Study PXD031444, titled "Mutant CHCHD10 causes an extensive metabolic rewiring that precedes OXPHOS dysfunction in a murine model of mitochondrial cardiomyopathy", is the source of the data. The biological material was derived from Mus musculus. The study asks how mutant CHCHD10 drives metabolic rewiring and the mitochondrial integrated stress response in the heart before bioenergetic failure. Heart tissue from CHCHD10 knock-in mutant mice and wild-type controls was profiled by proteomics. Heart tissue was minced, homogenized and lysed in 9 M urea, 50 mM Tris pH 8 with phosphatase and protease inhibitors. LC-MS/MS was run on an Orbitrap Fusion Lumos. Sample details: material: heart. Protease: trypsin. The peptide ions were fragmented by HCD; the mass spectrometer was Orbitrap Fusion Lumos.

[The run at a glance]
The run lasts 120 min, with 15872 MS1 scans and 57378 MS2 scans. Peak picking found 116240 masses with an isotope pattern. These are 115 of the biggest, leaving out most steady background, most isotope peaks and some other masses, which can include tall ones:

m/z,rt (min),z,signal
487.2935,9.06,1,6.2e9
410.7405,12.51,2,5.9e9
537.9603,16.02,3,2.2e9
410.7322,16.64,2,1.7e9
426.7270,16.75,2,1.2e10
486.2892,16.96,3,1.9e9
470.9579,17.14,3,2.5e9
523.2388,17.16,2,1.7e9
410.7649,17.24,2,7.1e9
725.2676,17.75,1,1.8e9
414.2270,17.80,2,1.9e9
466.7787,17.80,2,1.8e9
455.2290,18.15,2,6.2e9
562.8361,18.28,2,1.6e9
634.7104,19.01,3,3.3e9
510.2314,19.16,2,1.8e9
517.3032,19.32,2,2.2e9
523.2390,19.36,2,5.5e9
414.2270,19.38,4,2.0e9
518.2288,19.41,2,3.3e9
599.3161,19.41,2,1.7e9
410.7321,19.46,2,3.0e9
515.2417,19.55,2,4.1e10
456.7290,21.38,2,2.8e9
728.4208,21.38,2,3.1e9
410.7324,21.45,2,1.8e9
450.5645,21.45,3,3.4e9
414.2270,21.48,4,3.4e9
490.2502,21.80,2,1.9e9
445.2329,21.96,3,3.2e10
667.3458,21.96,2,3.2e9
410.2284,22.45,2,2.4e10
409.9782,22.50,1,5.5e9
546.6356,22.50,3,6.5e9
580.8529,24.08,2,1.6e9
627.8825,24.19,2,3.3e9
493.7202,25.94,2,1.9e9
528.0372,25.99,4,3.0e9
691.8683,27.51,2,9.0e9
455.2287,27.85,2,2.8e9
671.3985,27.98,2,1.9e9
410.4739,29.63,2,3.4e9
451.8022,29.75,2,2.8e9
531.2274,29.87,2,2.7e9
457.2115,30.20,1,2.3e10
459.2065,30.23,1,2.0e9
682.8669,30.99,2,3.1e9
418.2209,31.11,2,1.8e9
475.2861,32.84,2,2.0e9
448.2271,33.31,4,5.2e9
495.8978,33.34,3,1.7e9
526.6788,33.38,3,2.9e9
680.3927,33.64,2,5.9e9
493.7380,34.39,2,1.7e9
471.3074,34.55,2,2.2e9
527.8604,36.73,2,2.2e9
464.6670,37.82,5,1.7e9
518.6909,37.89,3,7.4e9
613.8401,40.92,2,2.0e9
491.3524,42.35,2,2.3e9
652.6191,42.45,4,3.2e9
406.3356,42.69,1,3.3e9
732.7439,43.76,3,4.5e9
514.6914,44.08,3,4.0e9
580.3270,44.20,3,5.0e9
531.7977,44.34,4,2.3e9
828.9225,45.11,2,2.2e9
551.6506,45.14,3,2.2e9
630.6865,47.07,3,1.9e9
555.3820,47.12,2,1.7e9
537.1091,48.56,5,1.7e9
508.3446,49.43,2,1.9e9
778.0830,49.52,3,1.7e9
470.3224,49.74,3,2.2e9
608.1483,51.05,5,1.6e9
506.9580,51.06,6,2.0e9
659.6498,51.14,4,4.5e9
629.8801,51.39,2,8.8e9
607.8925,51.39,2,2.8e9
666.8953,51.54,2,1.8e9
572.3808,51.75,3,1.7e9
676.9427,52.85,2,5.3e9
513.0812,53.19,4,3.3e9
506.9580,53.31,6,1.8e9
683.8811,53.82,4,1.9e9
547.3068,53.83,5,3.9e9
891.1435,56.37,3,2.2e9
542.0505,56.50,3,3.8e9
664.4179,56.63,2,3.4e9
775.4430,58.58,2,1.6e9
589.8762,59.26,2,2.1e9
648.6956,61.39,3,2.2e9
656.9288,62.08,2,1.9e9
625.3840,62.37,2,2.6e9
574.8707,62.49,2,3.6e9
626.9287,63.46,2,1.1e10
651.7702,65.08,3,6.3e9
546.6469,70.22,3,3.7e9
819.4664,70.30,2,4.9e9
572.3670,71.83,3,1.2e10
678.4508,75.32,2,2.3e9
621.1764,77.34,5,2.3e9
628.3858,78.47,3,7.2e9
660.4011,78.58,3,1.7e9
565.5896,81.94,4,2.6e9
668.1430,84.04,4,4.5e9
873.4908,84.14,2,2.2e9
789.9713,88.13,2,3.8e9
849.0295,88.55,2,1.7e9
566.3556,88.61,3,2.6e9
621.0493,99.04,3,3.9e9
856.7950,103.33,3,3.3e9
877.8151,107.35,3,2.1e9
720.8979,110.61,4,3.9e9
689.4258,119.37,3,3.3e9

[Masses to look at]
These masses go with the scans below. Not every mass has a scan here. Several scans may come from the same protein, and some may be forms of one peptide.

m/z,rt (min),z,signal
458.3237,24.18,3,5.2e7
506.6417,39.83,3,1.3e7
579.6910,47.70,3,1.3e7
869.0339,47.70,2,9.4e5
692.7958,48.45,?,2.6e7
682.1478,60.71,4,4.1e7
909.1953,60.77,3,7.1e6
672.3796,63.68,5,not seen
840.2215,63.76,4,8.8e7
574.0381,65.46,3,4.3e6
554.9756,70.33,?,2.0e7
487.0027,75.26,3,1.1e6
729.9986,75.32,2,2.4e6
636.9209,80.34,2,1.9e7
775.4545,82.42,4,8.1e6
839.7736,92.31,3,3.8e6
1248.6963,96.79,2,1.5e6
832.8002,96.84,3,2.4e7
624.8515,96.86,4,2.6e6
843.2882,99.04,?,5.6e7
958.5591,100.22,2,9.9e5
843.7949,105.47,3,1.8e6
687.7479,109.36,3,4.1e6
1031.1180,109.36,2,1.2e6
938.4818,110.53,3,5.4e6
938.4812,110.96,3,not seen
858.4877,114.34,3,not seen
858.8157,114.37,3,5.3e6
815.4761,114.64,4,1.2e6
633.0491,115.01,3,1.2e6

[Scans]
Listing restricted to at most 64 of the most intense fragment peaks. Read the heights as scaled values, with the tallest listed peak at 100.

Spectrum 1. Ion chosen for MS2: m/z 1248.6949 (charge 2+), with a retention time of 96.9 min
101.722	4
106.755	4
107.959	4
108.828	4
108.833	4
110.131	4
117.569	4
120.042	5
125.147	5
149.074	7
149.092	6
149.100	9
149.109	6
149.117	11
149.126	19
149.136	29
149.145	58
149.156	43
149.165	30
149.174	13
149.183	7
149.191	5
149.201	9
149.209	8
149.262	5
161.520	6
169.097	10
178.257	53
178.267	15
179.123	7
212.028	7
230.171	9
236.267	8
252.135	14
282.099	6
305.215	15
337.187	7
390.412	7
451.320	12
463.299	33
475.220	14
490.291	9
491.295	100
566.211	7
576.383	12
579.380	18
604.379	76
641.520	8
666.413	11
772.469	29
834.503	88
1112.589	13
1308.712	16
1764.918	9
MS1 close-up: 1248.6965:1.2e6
Call: [TMTpro]-WLPAPATFPVYDPASGAK[TMTpro]
Assignment confidence: 0.99
Alternative assignments: none in contention
Source protein: Succinate-semialdehyde dehydrogenase, mitochondrial (Aldh5a1, Q8BWF0)
Fragment annotation:
451.320 → y1
579.380 → y3
666.413 → y4
834.503 → y6
1112.589 → y8
1308.712 → y10
491.295 → b1
604.379 → b2
772.469 → b4
463.299 → a1
576.383 → a2
169.097 → internal-PA
337.187 → internal-PAPA
475.220 → internal-PVYD
305.215 → intact tag

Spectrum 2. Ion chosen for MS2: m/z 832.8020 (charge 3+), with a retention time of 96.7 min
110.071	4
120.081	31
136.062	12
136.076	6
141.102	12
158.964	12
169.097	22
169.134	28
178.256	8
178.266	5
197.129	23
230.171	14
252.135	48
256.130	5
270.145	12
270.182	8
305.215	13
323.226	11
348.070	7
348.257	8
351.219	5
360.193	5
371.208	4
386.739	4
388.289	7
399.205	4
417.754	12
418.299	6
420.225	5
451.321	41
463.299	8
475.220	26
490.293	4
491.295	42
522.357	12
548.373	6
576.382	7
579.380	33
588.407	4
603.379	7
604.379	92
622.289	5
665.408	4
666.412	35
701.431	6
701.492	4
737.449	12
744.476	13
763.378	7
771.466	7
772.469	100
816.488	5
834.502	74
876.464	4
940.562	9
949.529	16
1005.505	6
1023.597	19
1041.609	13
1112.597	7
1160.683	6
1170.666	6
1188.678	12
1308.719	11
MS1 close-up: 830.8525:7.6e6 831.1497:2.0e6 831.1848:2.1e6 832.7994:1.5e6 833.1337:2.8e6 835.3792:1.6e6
The same neutral mass as scan 1, in a different charge state and at about the same time. Recurring here: that scan's b2, b4, y1, y3, y4, y6, y8 and y10.
Call: [TMTpro]-WLPAPATFPVYDPASGAK[TMTpro]
Assignment confidence: 0.99
Alternative assignments: none in contention
Source protein: Succinate-semialdehyde dehydrogenase, mitochondrial (Aldh5a1, Q8BWF0)
Fragment annotation:
451.321 → y1
522.357 → y2
579.380 → y3
666.412 → y4
737.449 → y5
834.502 → y6
417.754 → y6++
949.529 → y7
1112.597 → y8
1308.719 → y10
491.295 → b1
604.379 → b2
701.431 → b3
772.469 → b4
940.562 → b6
1041.609 → b7
1188.678 → b8
816.488 → y6-H2O
1023.597 → b7-H2O
1170.666 → b8-H2O
463.299 → a1
576.382 → a2
744.476 → a4
1160.683 → a8
141.102 → internal-PA-CO
169.097 → internal-PA
169.134 → internal-PV-CO
197.129 → internal-PV
252.135 → internal-PAT-H2O
256.130 → internal-PAS
270.145 → internal-PAT
360.193 → internal-PVY
475.220 → internal-PVYD
120.081 → immonium F
136.076 → immonium Y
305.215 → intact tag

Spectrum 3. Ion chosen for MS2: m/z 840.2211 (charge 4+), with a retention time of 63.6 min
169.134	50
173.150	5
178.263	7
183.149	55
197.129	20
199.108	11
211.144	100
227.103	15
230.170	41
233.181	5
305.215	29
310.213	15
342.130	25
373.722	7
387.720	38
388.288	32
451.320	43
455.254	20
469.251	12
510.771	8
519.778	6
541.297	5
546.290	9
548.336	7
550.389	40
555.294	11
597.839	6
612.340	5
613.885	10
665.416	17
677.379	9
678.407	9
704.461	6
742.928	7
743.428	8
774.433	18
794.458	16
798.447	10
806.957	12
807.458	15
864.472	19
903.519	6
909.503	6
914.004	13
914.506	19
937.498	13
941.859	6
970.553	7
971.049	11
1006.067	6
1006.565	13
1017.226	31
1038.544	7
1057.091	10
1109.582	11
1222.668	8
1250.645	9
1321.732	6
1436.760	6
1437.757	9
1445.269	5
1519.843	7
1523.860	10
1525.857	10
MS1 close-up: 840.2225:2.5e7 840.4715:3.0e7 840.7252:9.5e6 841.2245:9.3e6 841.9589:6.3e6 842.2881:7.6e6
Call: IPVPEDK[TMTpro]YTALVDQEEK[TMTpro]EDVK[TMTpro]
Assignment confidence: 0.99
Alternative assignments: none in contention
Source protein: ATP synthase peripheral stalk subunit d, mitochondrial (Atp5pd, Q9DCX2)
Fragment annotation:
451.320 → y1
550.389 → y2
665.416 → y3
794.458 → y4
613.885 → y5++
678.407 → y6++
742.928 → y7++
806.957 → y8++
864.472 → y9++
914.004 → y10++
970.553 → y11++
1006.067 → y12++
211.144 → b2
310.213 → b3
798.447 → y8-NH3++
807.458 → b12-NH3++
1445.269 → b20-H2O++
183.149 → a2
169.134 → internal-PV-CO
197.129 → internal-PV
199.108 → internal-PE-CO
227.103 → internal-PE
342.130 → internal-PED
548.336 → internal-DK[TMTpro]
677.379 → internal-EDK[TMTpro]
774.433 → internal-PEDK[TMTpro]
937.498 → internal-PEDK[TMTpro]Y
1038.544 → internal-PEDK[TMTpro]YT
305.215 → intact tag
743.428 → y7++ 13C
914.506 → y10++ 13C
971.049 → y11++ 13C
1006.565 → y12++ 13C

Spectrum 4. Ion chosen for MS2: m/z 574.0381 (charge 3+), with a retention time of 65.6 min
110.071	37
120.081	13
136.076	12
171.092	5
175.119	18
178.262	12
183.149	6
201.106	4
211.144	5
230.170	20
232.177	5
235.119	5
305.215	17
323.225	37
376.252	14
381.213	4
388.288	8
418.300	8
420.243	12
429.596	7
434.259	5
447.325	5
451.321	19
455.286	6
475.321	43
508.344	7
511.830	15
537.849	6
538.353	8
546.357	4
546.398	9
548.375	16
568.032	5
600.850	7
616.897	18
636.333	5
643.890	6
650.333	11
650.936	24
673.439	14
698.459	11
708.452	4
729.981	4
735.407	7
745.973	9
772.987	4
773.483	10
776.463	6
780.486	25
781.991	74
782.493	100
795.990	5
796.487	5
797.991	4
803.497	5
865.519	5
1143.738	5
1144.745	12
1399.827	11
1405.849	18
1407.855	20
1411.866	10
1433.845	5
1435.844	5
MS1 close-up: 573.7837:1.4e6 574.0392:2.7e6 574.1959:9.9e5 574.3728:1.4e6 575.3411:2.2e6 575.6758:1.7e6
Call: [TMTpro]-DGK[TMTpro]LPLLLSR
Assignment confidence: 0.99
Alternative assignments: none in contention
Source protein: Cytosolic purine 5'-nucleotidase (Nt5c2, Q3V1L4)
Fragment annotation:
175.119 → y1
698.459 → y6
650.936 → y9++
420.243 → b1
455.286 → b3++
511.830 → b4++
616.897 → b6++
673.439 → b7++
729.981 → b8++
568.032 → p-H2O+++
305.215 → intact tag

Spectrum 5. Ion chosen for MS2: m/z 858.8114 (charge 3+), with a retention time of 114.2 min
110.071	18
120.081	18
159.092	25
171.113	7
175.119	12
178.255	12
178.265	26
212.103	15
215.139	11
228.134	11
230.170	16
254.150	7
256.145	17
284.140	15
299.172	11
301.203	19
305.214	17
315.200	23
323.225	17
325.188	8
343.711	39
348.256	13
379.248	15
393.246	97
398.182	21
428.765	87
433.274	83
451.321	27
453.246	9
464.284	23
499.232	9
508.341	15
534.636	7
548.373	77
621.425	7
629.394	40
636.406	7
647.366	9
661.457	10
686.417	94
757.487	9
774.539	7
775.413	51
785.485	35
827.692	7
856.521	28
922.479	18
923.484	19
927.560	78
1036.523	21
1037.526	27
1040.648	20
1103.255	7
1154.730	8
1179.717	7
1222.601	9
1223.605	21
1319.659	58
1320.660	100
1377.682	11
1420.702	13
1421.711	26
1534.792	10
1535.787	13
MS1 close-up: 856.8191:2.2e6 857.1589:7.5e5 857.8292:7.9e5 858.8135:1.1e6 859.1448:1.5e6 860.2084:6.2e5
Call: [TMTpro]-QPVGVAAIITPWNFPSAMITR via the M+1 peak
Assignment confidence: 0.70
Alternative assignments: none of these, 0.30
Source protein: Succinate-semialdehyde dehydrogenase, mitochondrial (Aldh5a1, Q8BWF0), if the peptide is right
Fragment annotation:
175.119 → y1
775.413 → y7
922.479 → y8
1036.523 → y9
1222.601 → y10
1319.659 → y11
1420.702 → y12
433.274 → b1
629.394 → b3
686.417 → b4
785.485 → b5
856.521 → b6
927.560 → b7
1040.648 → b8
757.487 → a5
228.134 → internal-GVA
254.150 → internal-PVG
299.172 → internal-GVAA
398.182 → internal-PWN
499.232 → internal-TPWN
120.081 → immonium F
159.092 → immonium W
305.214 → intact tag
923.484 → y8 13C
1037.526 → y9 13C
1223.605 → y10 13C
1320.660 → y11 13C
1421.711 → y12 13C

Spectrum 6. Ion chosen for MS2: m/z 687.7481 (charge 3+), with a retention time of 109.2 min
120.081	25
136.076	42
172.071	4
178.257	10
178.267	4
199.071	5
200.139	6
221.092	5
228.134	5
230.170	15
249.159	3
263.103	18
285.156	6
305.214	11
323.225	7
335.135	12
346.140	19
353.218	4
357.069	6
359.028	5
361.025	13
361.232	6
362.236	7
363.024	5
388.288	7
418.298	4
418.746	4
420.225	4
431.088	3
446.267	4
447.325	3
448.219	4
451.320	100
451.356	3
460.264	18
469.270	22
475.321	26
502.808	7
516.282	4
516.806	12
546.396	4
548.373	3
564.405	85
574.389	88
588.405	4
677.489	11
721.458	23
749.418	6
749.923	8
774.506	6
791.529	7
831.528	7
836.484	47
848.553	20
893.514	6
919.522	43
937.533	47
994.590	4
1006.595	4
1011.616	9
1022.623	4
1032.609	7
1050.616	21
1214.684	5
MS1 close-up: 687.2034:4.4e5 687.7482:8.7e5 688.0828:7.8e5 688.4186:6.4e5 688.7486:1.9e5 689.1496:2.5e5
Call: [TMTpro]-GLVFDTLYGNLLK[TMTpro]
Assignment confidence: 0.99
Alternative assignments: none in contention
Source protein: Cytosolic purine 5'-nucleotidase (Nt5c2, Q3V1L4)
Fragment annotation:
451.320 → y1
564.405 → y2
677.489 → y3
791.529 → y4
848.553 → y5
1011.616 → y6
362.236 → b1
475.321 → b2
574.389 → b3
721.458 → b4
836.484 → b5
937.533 → b6
1050.616 → b7
774.506 → y4-NH3
831.528 → y5-NH3
994.590 → y6-NH3
919.522 → b6-H2O
1032.609 → b7-H2O
447.325 → a2
546.396 → a3
1022.623 → a7
172.071 → internal-GN
200.139 → internal-NL-CO
221.092 → internal-YG
228.134 → internal-NL
263.103 → internal-FD
285.156 → internal-GNL
335.135 → internal-YGN
448.219 → internal-LYGN
120.081 → immonium F
136.076 → immonium Y
305.214 → intact tag

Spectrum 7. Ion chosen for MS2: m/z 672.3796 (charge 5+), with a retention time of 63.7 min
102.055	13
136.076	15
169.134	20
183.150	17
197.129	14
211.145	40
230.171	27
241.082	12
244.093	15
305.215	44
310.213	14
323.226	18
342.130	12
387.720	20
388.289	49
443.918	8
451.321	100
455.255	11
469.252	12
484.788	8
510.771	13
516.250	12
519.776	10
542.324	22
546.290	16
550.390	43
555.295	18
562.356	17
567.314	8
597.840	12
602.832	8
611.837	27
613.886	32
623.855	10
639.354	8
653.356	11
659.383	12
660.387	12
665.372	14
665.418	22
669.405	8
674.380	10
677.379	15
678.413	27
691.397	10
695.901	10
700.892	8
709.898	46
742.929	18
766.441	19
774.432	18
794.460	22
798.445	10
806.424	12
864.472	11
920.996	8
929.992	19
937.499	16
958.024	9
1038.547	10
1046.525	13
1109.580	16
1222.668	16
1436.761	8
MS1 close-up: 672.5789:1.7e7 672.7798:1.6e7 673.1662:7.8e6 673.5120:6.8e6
Same neutral mass as scan 3, in a different charge state and at about the same time. The peaks in common include that scan's y1, y2, y3, y4, y5++, y6++, y7++ and y9++.
Call: IPVPEDK[TMTpro]YTALVDQEEK[TMTpro]EDVK[TMTpro]
Assignment confidence: 0.99
Alternative assignments: none in contention
Source protein: ATP synthase peripheral stalk subunit d, mitochondrial (Atp5pd, Q9DCX2)
Fragment annotation:
451.321 → y1
550.390 → y2
665.418 → y3
794.460 → y4
613.886 → y5++
678.413 → y6++
742.929 → y7++
864.472 → y9++
211.145 → b2
310.213 → b3
542.324 → b7++
623.855 → b8++
674.380 → b9++
709.898 → b10++
766.441 → b11++
669.405 → y6-H2O++
798.445 → y8-NH3++
665.372 → b9-H2O++
700.892 → b10-H2O++
183.150 → a2
169.134 → internal-PV-CO
197.129 → internal-PV
244.093 → internal-DQ
342.130 → internal-PED
562.356 → internal-EK[TMTpro]
677.379 → internal-EDK[TMTpro]
691.397 → internal-EEK[TMTpro]
774.432 → internal-PEDK[TMTpro]
806.424 → internal-EK[TMTpro]ED
937.499 → internal-PEDK[TMTpro]Y
1038.547 → internal-PEDK[TMTpro]YT
102.055 → immonium E
136.076 → immonium Y
305.215 → intact tag

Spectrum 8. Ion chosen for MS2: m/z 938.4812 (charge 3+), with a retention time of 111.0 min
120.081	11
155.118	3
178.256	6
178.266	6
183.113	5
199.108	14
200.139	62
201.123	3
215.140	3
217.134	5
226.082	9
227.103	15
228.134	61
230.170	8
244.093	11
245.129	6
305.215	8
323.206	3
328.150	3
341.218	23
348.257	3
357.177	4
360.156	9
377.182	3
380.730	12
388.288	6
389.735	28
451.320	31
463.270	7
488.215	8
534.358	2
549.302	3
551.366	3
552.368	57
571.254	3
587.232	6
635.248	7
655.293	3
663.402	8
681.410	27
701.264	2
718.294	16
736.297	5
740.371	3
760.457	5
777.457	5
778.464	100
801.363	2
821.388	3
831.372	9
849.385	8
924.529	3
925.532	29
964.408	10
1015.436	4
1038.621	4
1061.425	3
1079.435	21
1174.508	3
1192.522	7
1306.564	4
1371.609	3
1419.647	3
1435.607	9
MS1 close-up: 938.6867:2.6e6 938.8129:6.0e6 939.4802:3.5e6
Call: NIIPFDQM[Oxidation]TIDDLNEIFPETK[TMTpro]
Assignment confidence: 0.80
Alternative assignments: NIIP[Oxidation]FDQMTIDDLNEIFPETK[TMTpro], 0.10
Source protein: ATP synthase peripheral stalk subunit d, mitochondrial (Atp5pd, Q9DCX2)
Fragment annotation (first sequence):
451.320 → y1
552.368 → y2
681.410 → y3
778.464 → y4
389.735 → y4++
925.532 → y5
463.270 → y5++
1038.621 → y6
228.134 → b2
341.218 → b3
1419.647 → b12
534.358 → y2-H2O
663.402 → y3-H2O
760.457 → y4-H2O
380.730 → y4-H2O++
323.206 → b3-H2O
200.139 → a2
199.108 → internal-PE-CO
215.140 → internal-TI
217.134 → internal-PF-CO
227.103 → internal-PE
244.093 → internal-DQ
245.129 → internal-PF
328.150 → internal-PET
357.177 → internal-LNE
360.156 → internal-PFD
488.215 → internal-PFDQ
635.248 → internal-PFDQM[Oxidation]
736.297 → internal-PFDQM[Oxidation]T
120.081 → immonium F
305.215 → intact tag

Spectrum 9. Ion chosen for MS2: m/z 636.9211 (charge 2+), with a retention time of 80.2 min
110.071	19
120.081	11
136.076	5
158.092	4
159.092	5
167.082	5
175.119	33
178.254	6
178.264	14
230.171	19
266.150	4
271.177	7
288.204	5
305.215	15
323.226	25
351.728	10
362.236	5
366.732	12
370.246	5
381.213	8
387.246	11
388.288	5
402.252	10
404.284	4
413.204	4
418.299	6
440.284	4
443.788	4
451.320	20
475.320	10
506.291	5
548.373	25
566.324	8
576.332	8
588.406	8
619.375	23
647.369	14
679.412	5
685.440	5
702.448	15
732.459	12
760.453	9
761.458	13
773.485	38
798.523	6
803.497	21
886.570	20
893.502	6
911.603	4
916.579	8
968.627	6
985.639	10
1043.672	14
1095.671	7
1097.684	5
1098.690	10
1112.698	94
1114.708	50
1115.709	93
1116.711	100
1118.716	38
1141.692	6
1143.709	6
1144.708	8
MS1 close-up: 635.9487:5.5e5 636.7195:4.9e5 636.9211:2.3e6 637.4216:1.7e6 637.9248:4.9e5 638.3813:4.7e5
Call: [TMTpro]-GLLNAIVIR
Assignment confidence: 0.99
Alternative assignments: none in contention
Source protein: Ornithine aminotransferase, mitochondrial (Oat, P29758)
Fragment annotation:
175.119 → y1
288.204 → y2
685.440 → y6
798.523 → y7
911.603 → y8
362.236 → b1
475.320 → b2
588.406 → b3
702.448 → b4
773.485 → b5
886.570 → b6
985.639 → b7
158.092 → y1-NH3
271.177 → y2-NH3
370.246 → y3-NH3
305.215 → intact tag

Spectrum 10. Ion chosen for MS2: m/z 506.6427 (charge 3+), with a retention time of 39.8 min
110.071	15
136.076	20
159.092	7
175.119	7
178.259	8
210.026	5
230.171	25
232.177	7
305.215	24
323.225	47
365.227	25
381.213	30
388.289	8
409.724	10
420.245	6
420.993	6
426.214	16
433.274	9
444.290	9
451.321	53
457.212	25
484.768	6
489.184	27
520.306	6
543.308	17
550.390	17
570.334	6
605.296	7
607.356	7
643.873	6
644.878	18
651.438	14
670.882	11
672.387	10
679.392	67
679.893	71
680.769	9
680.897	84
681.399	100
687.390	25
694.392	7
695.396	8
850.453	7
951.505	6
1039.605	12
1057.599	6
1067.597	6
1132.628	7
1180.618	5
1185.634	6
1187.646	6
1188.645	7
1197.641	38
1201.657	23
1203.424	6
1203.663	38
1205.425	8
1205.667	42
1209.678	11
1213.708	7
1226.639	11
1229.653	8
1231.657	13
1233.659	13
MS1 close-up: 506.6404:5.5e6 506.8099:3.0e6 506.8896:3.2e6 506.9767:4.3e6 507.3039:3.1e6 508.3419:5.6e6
Call: [TMTpro]-RWGYTVK[TMTpro]
Assignment confidence: 0.99
Alternative assignments: none in contention
Source protein: Ornithine aminotransferase, mitochondrial (Oat, P29758)
Fragment annotation:
451.321 → y1
550.390 → y2
651.438 → y3
1057.599 → y6
484.768 → b5++
1067.597 → b6
687.390 → b3-NH3
850.453 → b4-NH3
951.505 → b5-NH3
1039.605 → a6
136.076 → immonium Y
159.092 → immonium W
305.215 → intact tag

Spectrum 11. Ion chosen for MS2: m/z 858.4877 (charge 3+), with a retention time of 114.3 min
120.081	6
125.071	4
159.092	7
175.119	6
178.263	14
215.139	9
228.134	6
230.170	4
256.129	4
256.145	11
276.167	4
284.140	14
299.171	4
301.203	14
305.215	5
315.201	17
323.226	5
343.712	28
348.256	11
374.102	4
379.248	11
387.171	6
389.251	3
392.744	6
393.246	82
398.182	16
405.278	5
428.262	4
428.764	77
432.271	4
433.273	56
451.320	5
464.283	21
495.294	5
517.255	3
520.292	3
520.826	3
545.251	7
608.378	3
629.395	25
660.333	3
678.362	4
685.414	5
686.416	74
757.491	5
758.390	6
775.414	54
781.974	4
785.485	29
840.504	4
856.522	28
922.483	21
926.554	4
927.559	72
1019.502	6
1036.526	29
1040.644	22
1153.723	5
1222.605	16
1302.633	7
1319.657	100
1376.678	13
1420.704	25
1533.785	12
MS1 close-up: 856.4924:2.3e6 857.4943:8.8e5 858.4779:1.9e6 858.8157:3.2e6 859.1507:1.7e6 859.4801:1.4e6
Call: [TMTpro]-QPVGVAAIITPWNFPSAMITR
Assignment confidence: 0.90
Alternative assignments: none in contention
Source protein: Succinate-semialdehyde dehydrogenase, mitochondrial (Aldh5a1, Q8BWF0)
Fragment annotation:
175.119 → y1
276.167 → y2
389.251 → y3
520.292 → y4
678.362 → y6
775.414 → y7
922.483 → y8
1036.526 → y9
1222.605 → y10
1319.657 → y11
660.333 → y11++
1420.704 → y12
1533.785 → y13
433.273 → b1
629.395 → b3
686.416 → b4
785.485 → b5
856.522 → b6
927.559 → b7
1040.644 → b8
1153.723 → b9
758.390 → y7-NH3
1019.502 → y9-NH3
1302.633 → y11-NH3
405.278 → a1
757.491 → a5
215.139 → internal-IT
228.134 → internal-GVA
256.129 → internal-PSA
256.145 → internal-PW-CO
284.140 → internal-PW
299.171 → internal-GVAA
387.171 → internal-PSAM
398.182 → internal-PWN
495.294 → internal-PVGVAA
545.251 → internal-PWNF
120.081 → immonium F
159.092 → immonium W
305.215 → intact tag

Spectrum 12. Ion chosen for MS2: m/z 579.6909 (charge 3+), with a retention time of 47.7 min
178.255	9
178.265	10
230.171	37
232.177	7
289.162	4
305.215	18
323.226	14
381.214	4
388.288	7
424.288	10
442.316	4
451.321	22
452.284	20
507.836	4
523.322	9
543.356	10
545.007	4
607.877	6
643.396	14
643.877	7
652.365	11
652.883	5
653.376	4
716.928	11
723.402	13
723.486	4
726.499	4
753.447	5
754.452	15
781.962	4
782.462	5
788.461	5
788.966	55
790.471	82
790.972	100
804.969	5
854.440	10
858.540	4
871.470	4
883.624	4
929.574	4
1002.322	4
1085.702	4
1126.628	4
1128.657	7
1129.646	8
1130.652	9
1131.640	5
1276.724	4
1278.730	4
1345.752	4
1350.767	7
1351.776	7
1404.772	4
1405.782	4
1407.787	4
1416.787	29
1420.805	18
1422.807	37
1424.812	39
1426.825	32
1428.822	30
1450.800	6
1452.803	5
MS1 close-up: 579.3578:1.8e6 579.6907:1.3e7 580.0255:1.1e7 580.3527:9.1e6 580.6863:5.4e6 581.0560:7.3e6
Call: [TMTpro]-FAEAMK[TMTpro]K[TMTpro]
Assignment confidence: 0.99
Alternative assignments: none in contention
Source protein: Succinate-semialdehyde dehydrogenase, mitochondrial (Aldh5a1, Q8BWF0)
Fragment annotation:
451.321 → y1
883.624 → y2
442.316 → y2++
507.836 → y3++
1085.702 → y4
543.356 → y4++
607.877 → y5++
643.396 → y6++
452.284 → b1
523.322 → b2
652.365 → b3
723.402 → b4
854.440 → b5
643.877 → b6++
424.288 → a1
305.215 → intact tag

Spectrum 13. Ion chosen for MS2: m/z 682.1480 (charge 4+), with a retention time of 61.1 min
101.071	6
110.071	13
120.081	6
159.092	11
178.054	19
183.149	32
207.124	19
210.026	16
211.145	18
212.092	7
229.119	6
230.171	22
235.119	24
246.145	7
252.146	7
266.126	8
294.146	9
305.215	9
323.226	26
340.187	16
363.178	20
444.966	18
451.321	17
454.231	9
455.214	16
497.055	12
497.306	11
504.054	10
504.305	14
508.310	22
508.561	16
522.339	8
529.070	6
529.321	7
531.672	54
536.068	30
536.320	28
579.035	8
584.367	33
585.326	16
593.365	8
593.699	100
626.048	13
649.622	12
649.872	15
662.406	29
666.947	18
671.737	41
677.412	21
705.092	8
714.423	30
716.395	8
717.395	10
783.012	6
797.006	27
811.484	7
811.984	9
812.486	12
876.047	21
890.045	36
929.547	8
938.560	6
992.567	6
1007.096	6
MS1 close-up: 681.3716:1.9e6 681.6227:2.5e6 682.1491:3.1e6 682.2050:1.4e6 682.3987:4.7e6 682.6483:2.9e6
Call: [TMTpro]-K[TMTpro]K[TMTpro]YPYWPHQPIENL
Assignment confidence: 0.95
Alternative assignments: none in contention
Source protein: ATP synthase peripheral stalk subunit d, mitochondrial (Atp5pd, Q9DCX2)
Fragment annotation:
246.145 → y2
585.326 → y5
666.947 → b3++
444.966 → b3+++
797.006 → b5++
531.672 → b5+++
890.045 → b6++
593.699 → b6+++
626.048 → b7+++
1007.096 → b8++
671.737 → b8+++
714.423 → b9+++
229.119 → y2-NH3
340.187 → internal-PIE
363.178 → internal-PHQ
454.231 → internal-PIEN
101.071 → immonium Q
110.071 → immonium H
159.092 → immonium W
305.215 → intact tag

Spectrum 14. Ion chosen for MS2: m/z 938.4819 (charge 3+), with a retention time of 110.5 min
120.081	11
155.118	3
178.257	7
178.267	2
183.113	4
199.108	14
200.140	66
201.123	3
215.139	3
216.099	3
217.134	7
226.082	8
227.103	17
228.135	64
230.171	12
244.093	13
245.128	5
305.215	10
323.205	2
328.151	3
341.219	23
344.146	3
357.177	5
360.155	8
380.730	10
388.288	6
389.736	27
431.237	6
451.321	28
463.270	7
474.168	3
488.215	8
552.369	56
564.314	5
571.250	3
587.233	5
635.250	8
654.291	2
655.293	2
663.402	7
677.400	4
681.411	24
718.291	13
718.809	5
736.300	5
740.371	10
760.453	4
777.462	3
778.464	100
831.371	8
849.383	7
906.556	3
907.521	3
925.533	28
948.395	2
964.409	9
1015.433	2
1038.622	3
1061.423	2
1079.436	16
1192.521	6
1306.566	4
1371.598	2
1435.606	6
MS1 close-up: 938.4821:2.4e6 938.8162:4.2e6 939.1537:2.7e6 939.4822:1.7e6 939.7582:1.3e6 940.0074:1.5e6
Call: NIIPFDQM[Oxidation]TIDDLNEIFPETK[TMTpro]
Assignment confidence: 0.80
Alternative assignments: NIIP[Oxidation]FDQMTIDDLNEIFPETK[TMTpro], 0.10
Source protein: ATP synthase peripheral stalk subunit d, mitochondrial (Atp5pd, Q9DCX2)
Fragment annotation (first sequence):
451.321 → y1
552.369 → y2
681.411 → y3
778.464 → y4
389.736 → y4++
925.533 → y5
463.270 → y5++
1038.622 → y6
228.135 → b2
341.219 → b3
663.402 → y3-H2O
760.453 → y4-H2O
380.730 → y4-H2O++
907.521 → y5-H2O
323.205 → b3-H2O
200.140 → a2
199.108 → internal-PE-CO
215.139 → internal-TI
216.099 → internal-DQ-CO
217.134 → internal-PF-CO
227.103 → internal-PE
244.093 → internal-DQ
245.128 → internal-PF
328.151 → internal-PET
344.146 → internal-IDD
357.177 → internal-LNE
360.155 → internal-PFD
488.215 → internal-PFDQ
635.250 → internal-PFDQM[Oxidation]
736.300 → internal-PFDQM[Oxidation]T
120.081 → immonium F
305.215 → intact tag

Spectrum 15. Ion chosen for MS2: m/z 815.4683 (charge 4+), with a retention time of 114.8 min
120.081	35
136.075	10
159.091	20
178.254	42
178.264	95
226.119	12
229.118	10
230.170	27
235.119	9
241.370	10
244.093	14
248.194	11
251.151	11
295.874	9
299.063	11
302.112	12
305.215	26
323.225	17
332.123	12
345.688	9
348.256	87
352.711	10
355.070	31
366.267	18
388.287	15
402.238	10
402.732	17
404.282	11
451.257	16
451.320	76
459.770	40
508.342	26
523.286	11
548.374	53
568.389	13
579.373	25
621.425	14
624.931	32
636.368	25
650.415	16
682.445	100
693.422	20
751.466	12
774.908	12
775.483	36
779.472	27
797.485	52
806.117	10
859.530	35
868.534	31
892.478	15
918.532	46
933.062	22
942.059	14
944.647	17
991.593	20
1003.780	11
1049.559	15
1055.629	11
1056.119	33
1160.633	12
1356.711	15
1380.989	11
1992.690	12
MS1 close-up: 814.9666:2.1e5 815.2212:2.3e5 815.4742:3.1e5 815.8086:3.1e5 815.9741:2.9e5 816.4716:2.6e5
Call: [TMTpro]-LALK[TMTpro]TIDWVSFVEVMPQNQK[TMTpro]
Assignment confidence: 0.90
Alternative assignments: none in contention
Source protein: ATP synthase peripheral stalk subunit d, mitochondrial (Atp5pd, Q9DCX2)
Fragment annotation:
451.320 → y1
579.373 → y2
693.422 → y3
918.532 → y5
459.770 → y5++
568.389 → b5++
624.931 → b6++
682.445 → b7++
775.483 → b8++
868.534 → b10++
942.059 → b11++
991.593 → b12++
1056.119 → b13++
402.732 → y4-NH3++
451.257 → y5-NH3++
859.530 → b10-H2O++
933.062 → b11-H2O++
226.119 → internal-PQ
229.118 → internal-ID
302.112 → internal-DW
120.081 → immonium F
159.091 → immonium W
305.215 → intact tag

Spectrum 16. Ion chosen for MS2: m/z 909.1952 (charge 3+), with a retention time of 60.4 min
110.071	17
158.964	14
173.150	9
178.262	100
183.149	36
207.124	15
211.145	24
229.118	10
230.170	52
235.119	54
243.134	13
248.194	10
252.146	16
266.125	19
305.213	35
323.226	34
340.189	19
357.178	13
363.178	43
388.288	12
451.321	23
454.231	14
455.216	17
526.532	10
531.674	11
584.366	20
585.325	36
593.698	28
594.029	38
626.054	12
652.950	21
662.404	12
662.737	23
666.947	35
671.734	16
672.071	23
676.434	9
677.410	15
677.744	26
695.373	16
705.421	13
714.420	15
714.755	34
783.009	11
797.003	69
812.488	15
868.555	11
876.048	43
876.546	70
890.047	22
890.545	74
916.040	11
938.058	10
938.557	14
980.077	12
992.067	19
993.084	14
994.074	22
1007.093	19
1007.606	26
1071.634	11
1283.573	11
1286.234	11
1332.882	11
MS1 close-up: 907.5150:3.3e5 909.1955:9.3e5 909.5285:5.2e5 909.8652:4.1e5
The same neutral mass as scan 13, at another charge. Shared peaks include that scan's b3++, b5++, b6++, b8++ and y5.
Call: [TMTpro]-K[TMTpro]K[TMTpro]YPYWPHQPIENL
Assignment confidence: 0.90
Alternative assignments: none in contention
Source protein: ATP synthase peripheral stalk subunit d, mitochondrial (Atp5pd, Q9DCX2)
Fragment annotation:
585.325 → y5
1332.882 → b3
666.947 → b3++
797.003 → b5++
890.047 → b6++
938.557 → b7++
1007.093 → b8++
229.118 → y2-NH3
357.178 → y3-H2O
695.373 → y6-H2O
110.071 → immonium H
305.213 → intact tag

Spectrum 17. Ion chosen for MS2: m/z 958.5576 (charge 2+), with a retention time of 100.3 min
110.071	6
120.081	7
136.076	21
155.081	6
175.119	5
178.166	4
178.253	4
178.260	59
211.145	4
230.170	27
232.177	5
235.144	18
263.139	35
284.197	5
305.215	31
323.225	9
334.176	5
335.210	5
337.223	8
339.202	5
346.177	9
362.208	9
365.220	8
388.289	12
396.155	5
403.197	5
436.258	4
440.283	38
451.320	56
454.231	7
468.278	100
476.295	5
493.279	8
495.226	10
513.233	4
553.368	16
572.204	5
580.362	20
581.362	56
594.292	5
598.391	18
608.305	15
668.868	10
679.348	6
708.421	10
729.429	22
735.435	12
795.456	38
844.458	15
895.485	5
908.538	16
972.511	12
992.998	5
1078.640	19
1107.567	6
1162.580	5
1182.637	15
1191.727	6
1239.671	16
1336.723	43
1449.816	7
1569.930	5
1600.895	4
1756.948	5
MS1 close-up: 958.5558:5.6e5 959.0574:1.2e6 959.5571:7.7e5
Call: YVVLSYLGLLSQEK[TMTpro]
Assignment confidence: 0.99
Alternative assignments: none in contention
Source protein: Bcl-2-like protein 13 (Bcl2l13, P59017)
Fragment annotation:
451.320 → y1
580.362 → y2
708.421 → y3
795.456 → y4
908.538 → y5
1078.640 → y7
1191.727 → y8
263.139 → b2
362.208 → b3
895.485 → b8
235.144 → a2
284.197 → internal-LGL
334.176 → internal-YLG
136.076 → immonium Y
305.215 → intact tag

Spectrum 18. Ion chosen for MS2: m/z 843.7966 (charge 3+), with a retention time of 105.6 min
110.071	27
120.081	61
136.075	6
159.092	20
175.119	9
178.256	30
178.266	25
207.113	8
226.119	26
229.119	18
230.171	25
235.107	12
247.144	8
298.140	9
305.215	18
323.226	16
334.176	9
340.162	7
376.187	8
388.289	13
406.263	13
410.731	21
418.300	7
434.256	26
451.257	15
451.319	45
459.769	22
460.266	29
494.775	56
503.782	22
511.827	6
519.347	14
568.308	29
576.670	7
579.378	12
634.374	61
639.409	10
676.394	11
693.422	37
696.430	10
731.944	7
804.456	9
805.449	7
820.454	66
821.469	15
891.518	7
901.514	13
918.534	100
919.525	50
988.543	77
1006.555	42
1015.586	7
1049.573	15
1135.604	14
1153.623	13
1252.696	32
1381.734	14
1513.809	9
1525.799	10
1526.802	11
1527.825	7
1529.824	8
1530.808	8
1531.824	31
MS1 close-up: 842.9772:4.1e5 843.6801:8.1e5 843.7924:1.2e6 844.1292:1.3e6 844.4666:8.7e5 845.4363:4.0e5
Compared with scan 15, the neutral mass is about 729.48 Da lighter. The peaks in common include that scan's y1, y2, y3, y5 and y5++.
Call: [TMTpro]-TIDWVSFVEVMPQNQK[TMTpro]
Assignment confidence: 0.99
Alternative assignments: none in contention
Source protein: ATP synthase peripheral stalk subunit d, mitochondrial (Atp5pd, Q9DCX2)
Fragment annotation:
451.319 → y1
579.378 → y2
693.422 → y3
918.534 → y5
459.769 → y5++
1049.573 → y6
406.263 → b1
519.347 → b2
634.374 → b3
820.454 → b4
919.525 → b5
1006.555 → b6
1153.623 → b7
1252.696 → b8
1381.734 → b9
676.394 → y3-NH3
804.456 → y4-NH3
451.257 → y5-NH3++
901.514 → b5-H2O
988.543 → b6-H2O
1135.604 → b7-H2O
207.113 → internal-SF-CO
226.119 → internal-PQ
229.119 → internal-ID
235.107 → internal-SF
247.144 → internal-FV
334.176 → internal-VSF
340.162 → internal-PQN
376.187 → internal-FVE
120.081 → immonium F
159.092 → immonium W
305.215 → intact tag

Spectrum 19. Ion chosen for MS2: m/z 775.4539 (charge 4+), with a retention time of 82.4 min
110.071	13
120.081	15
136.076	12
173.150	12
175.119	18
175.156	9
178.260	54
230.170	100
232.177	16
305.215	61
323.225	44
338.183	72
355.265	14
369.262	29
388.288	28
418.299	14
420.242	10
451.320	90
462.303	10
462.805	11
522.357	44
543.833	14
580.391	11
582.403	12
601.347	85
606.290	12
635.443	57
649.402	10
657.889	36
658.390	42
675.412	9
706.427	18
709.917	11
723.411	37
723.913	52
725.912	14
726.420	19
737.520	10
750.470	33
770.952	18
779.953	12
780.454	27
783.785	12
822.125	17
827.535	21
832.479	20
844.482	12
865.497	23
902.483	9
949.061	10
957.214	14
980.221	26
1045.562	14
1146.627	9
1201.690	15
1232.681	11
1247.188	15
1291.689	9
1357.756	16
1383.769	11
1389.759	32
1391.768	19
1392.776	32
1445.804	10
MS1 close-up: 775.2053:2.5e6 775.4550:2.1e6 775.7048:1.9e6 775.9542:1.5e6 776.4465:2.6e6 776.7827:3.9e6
Call: [TMTpro]-K[TMTpro]WYDLMIQNK[TMTpro]DDLAK[TMTpro] via the M+1 peak
Assignment confidence: 0.75
Alternative assignments: [TMTpro]-K[TMTpro]WYDLMIQ[Deamidated]NK[TMTpro]DDLAK[TMTpro], 0.15
Source protein: Succinate-semialdehyde dehydrogenase, mitochondrial (Aldh5a1, Q8BWF0)
Fragment annotation (first sequence):
451.320 → y1
522.357 → y2
635.443 → y3
750.470 → y4
865.497 → y5
649.402 → y6++
706.427 → y7++
949.061 → y11++
737.520 → b1
369.262 → b1++
462.303 → b2++
543.833 → b3++
1201.690 → b4
601.347 → b4++
657.889 → b5++
1445.804 → b6
723.411 → b6++
779.953 → b7++
770.952 → p-NH3++++
675.412 → internal-QNK[TMTpro]
136.076 → immonium Y
305.215 → intact tag
462.805 → b2++ 13C
658.390 → b5++ 13C
723.913 → b6++ 13C
780.454 → b7++ 13C

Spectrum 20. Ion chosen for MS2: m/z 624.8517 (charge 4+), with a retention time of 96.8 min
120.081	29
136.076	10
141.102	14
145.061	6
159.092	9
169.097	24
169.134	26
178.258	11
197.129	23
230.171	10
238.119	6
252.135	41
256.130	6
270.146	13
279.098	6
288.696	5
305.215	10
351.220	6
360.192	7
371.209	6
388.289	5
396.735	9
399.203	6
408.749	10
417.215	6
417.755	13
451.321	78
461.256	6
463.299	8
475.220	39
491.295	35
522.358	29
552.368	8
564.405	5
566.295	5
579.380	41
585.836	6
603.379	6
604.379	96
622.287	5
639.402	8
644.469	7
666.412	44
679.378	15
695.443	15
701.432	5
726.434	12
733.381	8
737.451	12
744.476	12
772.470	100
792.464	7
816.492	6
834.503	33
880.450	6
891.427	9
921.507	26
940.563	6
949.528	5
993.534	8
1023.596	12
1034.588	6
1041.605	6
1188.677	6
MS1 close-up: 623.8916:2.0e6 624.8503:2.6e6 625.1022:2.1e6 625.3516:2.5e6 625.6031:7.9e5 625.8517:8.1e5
Same neutral mass as scan 1, at another charge and at about the same time. The peaks in common include that scan's b1, b2, b4, y1, y3, y4 and y6.
Call: [TMTpro]-WLPAPATFPVYDPASGAK[TMTpro]
Assignment confidence: 0.99
Alternative assignments: none in contention
Source protein: Succinate-semialdehyde dehydrogenase, mitochondrial (Aldh5a1, Q8BWF0)
Fragment annotation:
451.321 → y1
522.358 → y2
579.380 → y3
666.412 → y4
737.451 → y5
834.503 → y6
417.755 → y6++
949.528 → y7
491.295 → b1
604.379 → b2
701.432 → b3
772.470 → b4
940.563 → b6
1041.605 → b7
1188.677 → b8
816.492 → y6-H2O
408.749 → y6-H2O++
1023.596 → b7-H2O
463.299 → a1
744.476 → a4
141.102 → internal-PA-CO
145.061 → internal-SG
169.097 → internal-PA
169.134 → internal-PV-CO
197.129 → internal-PV
238.119 → internal-PAS-H2O
252.135 → internal-PAT-H2O
256.130 → internal-PAS
270.146 → internal-PAT
279.098 → internal-YD
360.192 → internal-PVY
417.215 → internal-PATF
475.220 → internal-PVYD
120.081 → immonium F
136.076 → immonium Y
159.092 → immonium W
305.215 → intact tag
Probable second peptide in the scan: [TMTpro]-EANNFLWPFK[TMTpro], charge 3, m/z 625.35; its peaks: y3 695.443, b4 733.381, b5 880.450, b6 993.534

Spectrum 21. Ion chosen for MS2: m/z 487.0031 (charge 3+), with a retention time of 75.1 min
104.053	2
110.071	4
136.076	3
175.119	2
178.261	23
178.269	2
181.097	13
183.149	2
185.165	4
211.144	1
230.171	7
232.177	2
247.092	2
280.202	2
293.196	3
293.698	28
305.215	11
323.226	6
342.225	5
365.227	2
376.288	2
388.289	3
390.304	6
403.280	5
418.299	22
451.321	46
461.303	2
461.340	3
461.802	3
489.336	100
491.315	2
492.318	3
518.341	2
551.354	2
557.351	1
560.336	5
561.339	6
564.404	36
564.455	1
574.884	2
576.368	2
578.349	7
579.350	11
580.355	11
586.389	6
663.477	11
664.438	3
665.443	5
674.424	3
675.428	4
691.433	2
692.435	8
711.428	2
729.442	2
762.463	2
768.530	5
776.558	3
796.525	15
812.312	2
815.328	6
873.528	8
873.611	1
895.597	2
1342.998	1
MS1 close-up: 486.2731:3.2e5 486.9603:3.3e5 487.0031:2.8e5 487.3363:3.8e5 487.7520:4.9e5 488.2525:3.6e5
Call: [TMTpro]-LAPPLVIK[TMTpro]
Assignment confidence: 0.99
Alternative assignments: none in contention
Source protein: Ornithine aminotransferase, mitochondrial (Oat, P29758)
Fragment annotation:
451.321 → y1
564.404 → y2
663.477 → y3
776.558 → y4
873.611 → y5
418.299 → b1
489.336 → b2
586.389 → b3
796.525 → b5
895.597 → b6
390.304 → a1
461.340 → a2
768.530 → a5
183.149 → internal-PL-CO
211.144 → internal-PL
305.215 → intact tag

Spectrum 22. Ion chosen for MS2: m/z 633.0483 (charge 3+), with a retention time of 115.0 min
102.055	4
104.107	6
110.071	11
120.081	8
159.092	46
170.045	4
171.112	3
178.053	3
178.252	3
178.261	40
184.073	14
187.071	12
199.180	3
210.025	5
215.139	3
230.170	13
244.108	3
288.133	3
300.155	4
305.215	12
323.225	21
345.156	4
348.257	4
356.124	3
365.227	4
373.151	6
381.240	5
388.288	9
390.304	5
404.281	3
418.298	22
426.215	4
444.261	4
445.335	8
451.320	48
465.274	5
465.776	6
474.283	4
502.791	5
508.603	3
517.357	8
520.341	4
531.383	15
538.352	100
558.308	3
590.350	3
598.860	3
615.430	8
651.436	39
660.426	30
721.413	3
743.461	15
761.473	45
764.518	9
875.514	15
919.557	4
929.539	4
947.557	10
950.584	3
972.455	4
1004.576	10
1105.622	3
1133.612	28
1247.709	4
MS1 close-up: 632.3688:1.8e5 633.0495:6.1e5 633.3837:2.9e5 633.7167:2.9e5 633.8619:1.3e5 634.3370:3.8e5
Call: [TMTpro]-ILETWGELLSK[TMTpro]
Assignment confidence: 0.99
Alternative assignments: none in contention
Source protein: Rab GTPase-activating protein 1 (Rabgap1, A2AWA9)
Fragment annotation:
451.320 → y1
538.352 → y2
651.436 → y3
764.518 → y4
950.584 → y6
418.298 → b1
531.383 → b2
660.426 → b3
761.473 → b4
947.557 → b5
1004.576 → b6
1133.612 → b7
520.341 → y2-H2O
743.461 → b4-H2O
929.539 → b5-H2O
390.304 → a1
919.557 → a5
1105.622 → a7
187.071 → internal-GE
244.108 → internal-WG
288.133 → internal-TW
300.155 → internal-GEL
345.156 → internal-TWG
373.151 → internal-WGE
102.055 → immonium E
159.092 → immonium W
305.215 → intact tag

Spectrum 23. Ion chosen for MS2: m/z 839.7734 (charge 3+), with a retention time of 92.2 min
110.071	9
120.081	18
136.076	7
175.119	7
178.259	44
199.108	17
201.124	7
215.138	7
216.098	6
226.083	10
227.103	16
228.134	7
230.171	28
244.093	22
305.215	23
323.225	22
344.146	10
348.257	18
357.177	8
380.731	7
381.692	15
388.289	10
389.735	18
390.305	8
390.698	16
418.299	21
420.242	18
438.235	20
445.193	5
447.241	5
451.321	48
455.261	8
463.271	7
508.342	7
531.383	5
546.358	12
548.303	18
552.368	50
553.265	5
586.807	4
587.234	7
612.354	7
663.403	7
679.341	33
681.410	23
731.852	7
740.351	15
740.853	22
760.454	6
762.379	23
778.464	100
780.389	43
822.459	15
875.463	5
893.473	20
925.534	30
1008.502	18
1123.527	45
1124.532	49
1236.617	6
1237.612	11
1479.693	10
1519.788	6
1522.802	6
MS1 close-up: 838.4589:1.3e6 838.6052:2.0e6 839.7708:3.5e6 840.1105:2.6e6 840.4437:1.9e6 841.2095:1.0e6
Call: [TMTpro]-DQMTIDDLNEIFPETK[TMTpro]
Assignment confidence: 0.99
Alternative assignments: none in contention
Source protein: ATP synthase peripheral stalk subunit d, mitochondrial (Atp5pd, Q9DCX2)
Fragment annotation:
451.321 → y1
552.368 → y2
681.410 → y3
778.464 → y4
389.735 → y4++
925.534 → y5
463.271 → y5++
420.242 → b1
548.303 → b2
679.341 → b3
780.389 → b4
893.473 → b5
1008.502 → b6
1123.527 → b7
1236.617 → b8
1479.693 → b10
663.403 → y3-H2O
760.454 → y4-H2O
380.731 → y4-H2O++
762.379 → b4-H2O
875.463 → b5-H2O
199.108 → internal-PE-CO
215.138 → internal-TI
216.098 → internal-NE-CO
226.083 → internal-NE-H2O
227.103 → internal-PE
228.134 → internal-LN
244.093 → internal-NE
344.146 → internal-IDD
357.177 → internal-LNE
445.193 → internal-TIDD
120.081 → immonium F
305.215 → intact tag
1124.532 → b7 13C

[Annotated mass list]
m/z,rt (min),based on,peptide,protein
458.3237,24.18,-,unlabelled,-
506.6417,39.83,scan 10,[TMTpro]-RWGYTVK[TMTpro],Oat
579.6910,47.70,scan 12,[TMTpro]-FAEAMK[TMTpro]K[TMTpro],Aldh5a1
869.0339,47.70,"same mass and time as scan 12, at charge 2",[TMTpro]-FAEAMK[TMTpro]K[TMTpro],Aldh5a1
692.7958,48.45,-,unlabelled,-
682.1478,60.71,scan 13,[TMTpro]-K[TMTpro]K[TMTpro]YPYWPHQPIENL,Atp5pd
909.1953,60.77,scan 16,[TMTpro]-K[TMTpro]K[TMTpro]YPYWPHQPIENL,Atp5pd
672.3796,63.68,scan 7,IPVPEDK[TMTpro]YTALVDQEEK[TMTpro]EDVK[TMTpro],Atp5pd
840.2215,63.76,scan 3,IPVPEDK[TMTpro]YTALVDQEEK[TMTpro]EDVK[TMTpro],Atp5pd
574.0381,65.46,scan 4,[TMTpro]-DGK[TMTpro]LPLLLSR,Nt5c2
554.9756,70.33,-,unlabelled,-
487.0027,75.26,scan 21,[TMTpro]-LAPPLVIK[TMTpro],Oat
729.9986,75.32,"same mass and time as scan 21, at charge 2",[TMTpro]-LAPPLVIK[TMTpro],Oat
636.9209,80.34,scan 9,[TMTpro]-GLLNAIVIR,Oat
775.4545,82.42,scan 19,[TMTpro]-K[TMTpro]WYDLMIQNK[TMTpro]DDLAK[TMTpro] via the M+1 peak (uncertain),Aldh5a1
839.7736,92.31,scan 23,[TMTpro]-DQMTIDDLNEIFPETK[TMTpro],Atp5pd
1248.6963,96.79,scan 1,[TMTpro]-WLPAPATFPVYDPASGAK[TMTpro],Aldh5a1
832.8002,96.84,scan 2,[TMTpro]-WLPAPATFPVYDPASGAK[TMTpro],Aldh5a1
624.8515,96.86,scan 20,[TMTpro]-WLPAPATFPVYDPASGAK[TMTpro],Aldh5a1
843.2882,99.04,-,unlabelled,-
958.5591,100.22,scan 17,YVVLSYLGLLSQEK[TMTpro],Bcl2l13
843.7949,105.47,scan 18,[TMTpro]-TIDWVSFVEVMPQNQK[TMTpro],Atp5pd
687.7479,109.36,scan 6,[TMTpro]-GLVFDTLYGNLLK[TMTpro],Nt5c2
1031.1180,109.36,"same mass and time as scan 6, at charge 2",[TMTpro]-GLVFDTLYGNLLK[TMTpro],Nt5c2
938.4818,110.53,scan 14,NIIPFDQM[Oxidation]TIDDLNEIFPETK[TMTpro] (site uncertain),Atp5pd
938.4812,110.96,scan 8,NIIPFDQM[Oxidation]TIDDLNEIFPETK[TMTpro] (site uncertain),Atp5pd
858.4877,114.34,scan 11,[TMTpro]-QPVGVAAIITPWNFPSAMITR,Aldh5a1
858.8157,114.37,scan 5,[TMTpro]-QPVGVAAIITPWNFPSAMITR via the M+1 peak (uncertain),"Aldh5a1, if the peptide is right"
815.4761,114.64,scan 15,[TMTpro]-LALK[TMTpro]TIDWVSFVEVMPQNQK[TMTpro],Atp5pd
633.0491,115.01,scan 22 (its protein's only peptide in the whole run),[TMTpro]-ILETWGELLSK[TMTpro],Rabgap1 (rests on one peptide)

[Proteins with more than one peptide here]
- Scans 1, 2, 11, 12, 19 and 20: 4 peptides of Succinate-semialdehyde dehydrogenase, mitochondrial (Aldh5a1, Q8BWF0). These scans cover residues 57-74, 114-128, 181-201 and 348-354 of its 523 residues. Scan 5 may belong here too.
- Scans 3, 7, 8, 13, 14, 15, 16, 18 and 23: 6 peptides of ATP synthase peripheral stalk subunit d, mitochondrial (Atp5pd, Q9DCX2). These scans cover residues 6-25, 79-99, 124-144 and 148-161 of its 161 residues.
- Scans 4 and 6: 2 peptides of Cytosolic purine 5'-nucleotidase (Nt5c2, Q3V1L4). These scans cover residues 99-111 and 229-238 of its 560 residues.
- Scans 9, 10 and 21: 3 peptides of Ornithine aminotransferase, mitochondrial (Oat, P29758). These scans cover residues 155-161, 375-383 and 414-421 of its 439 residues.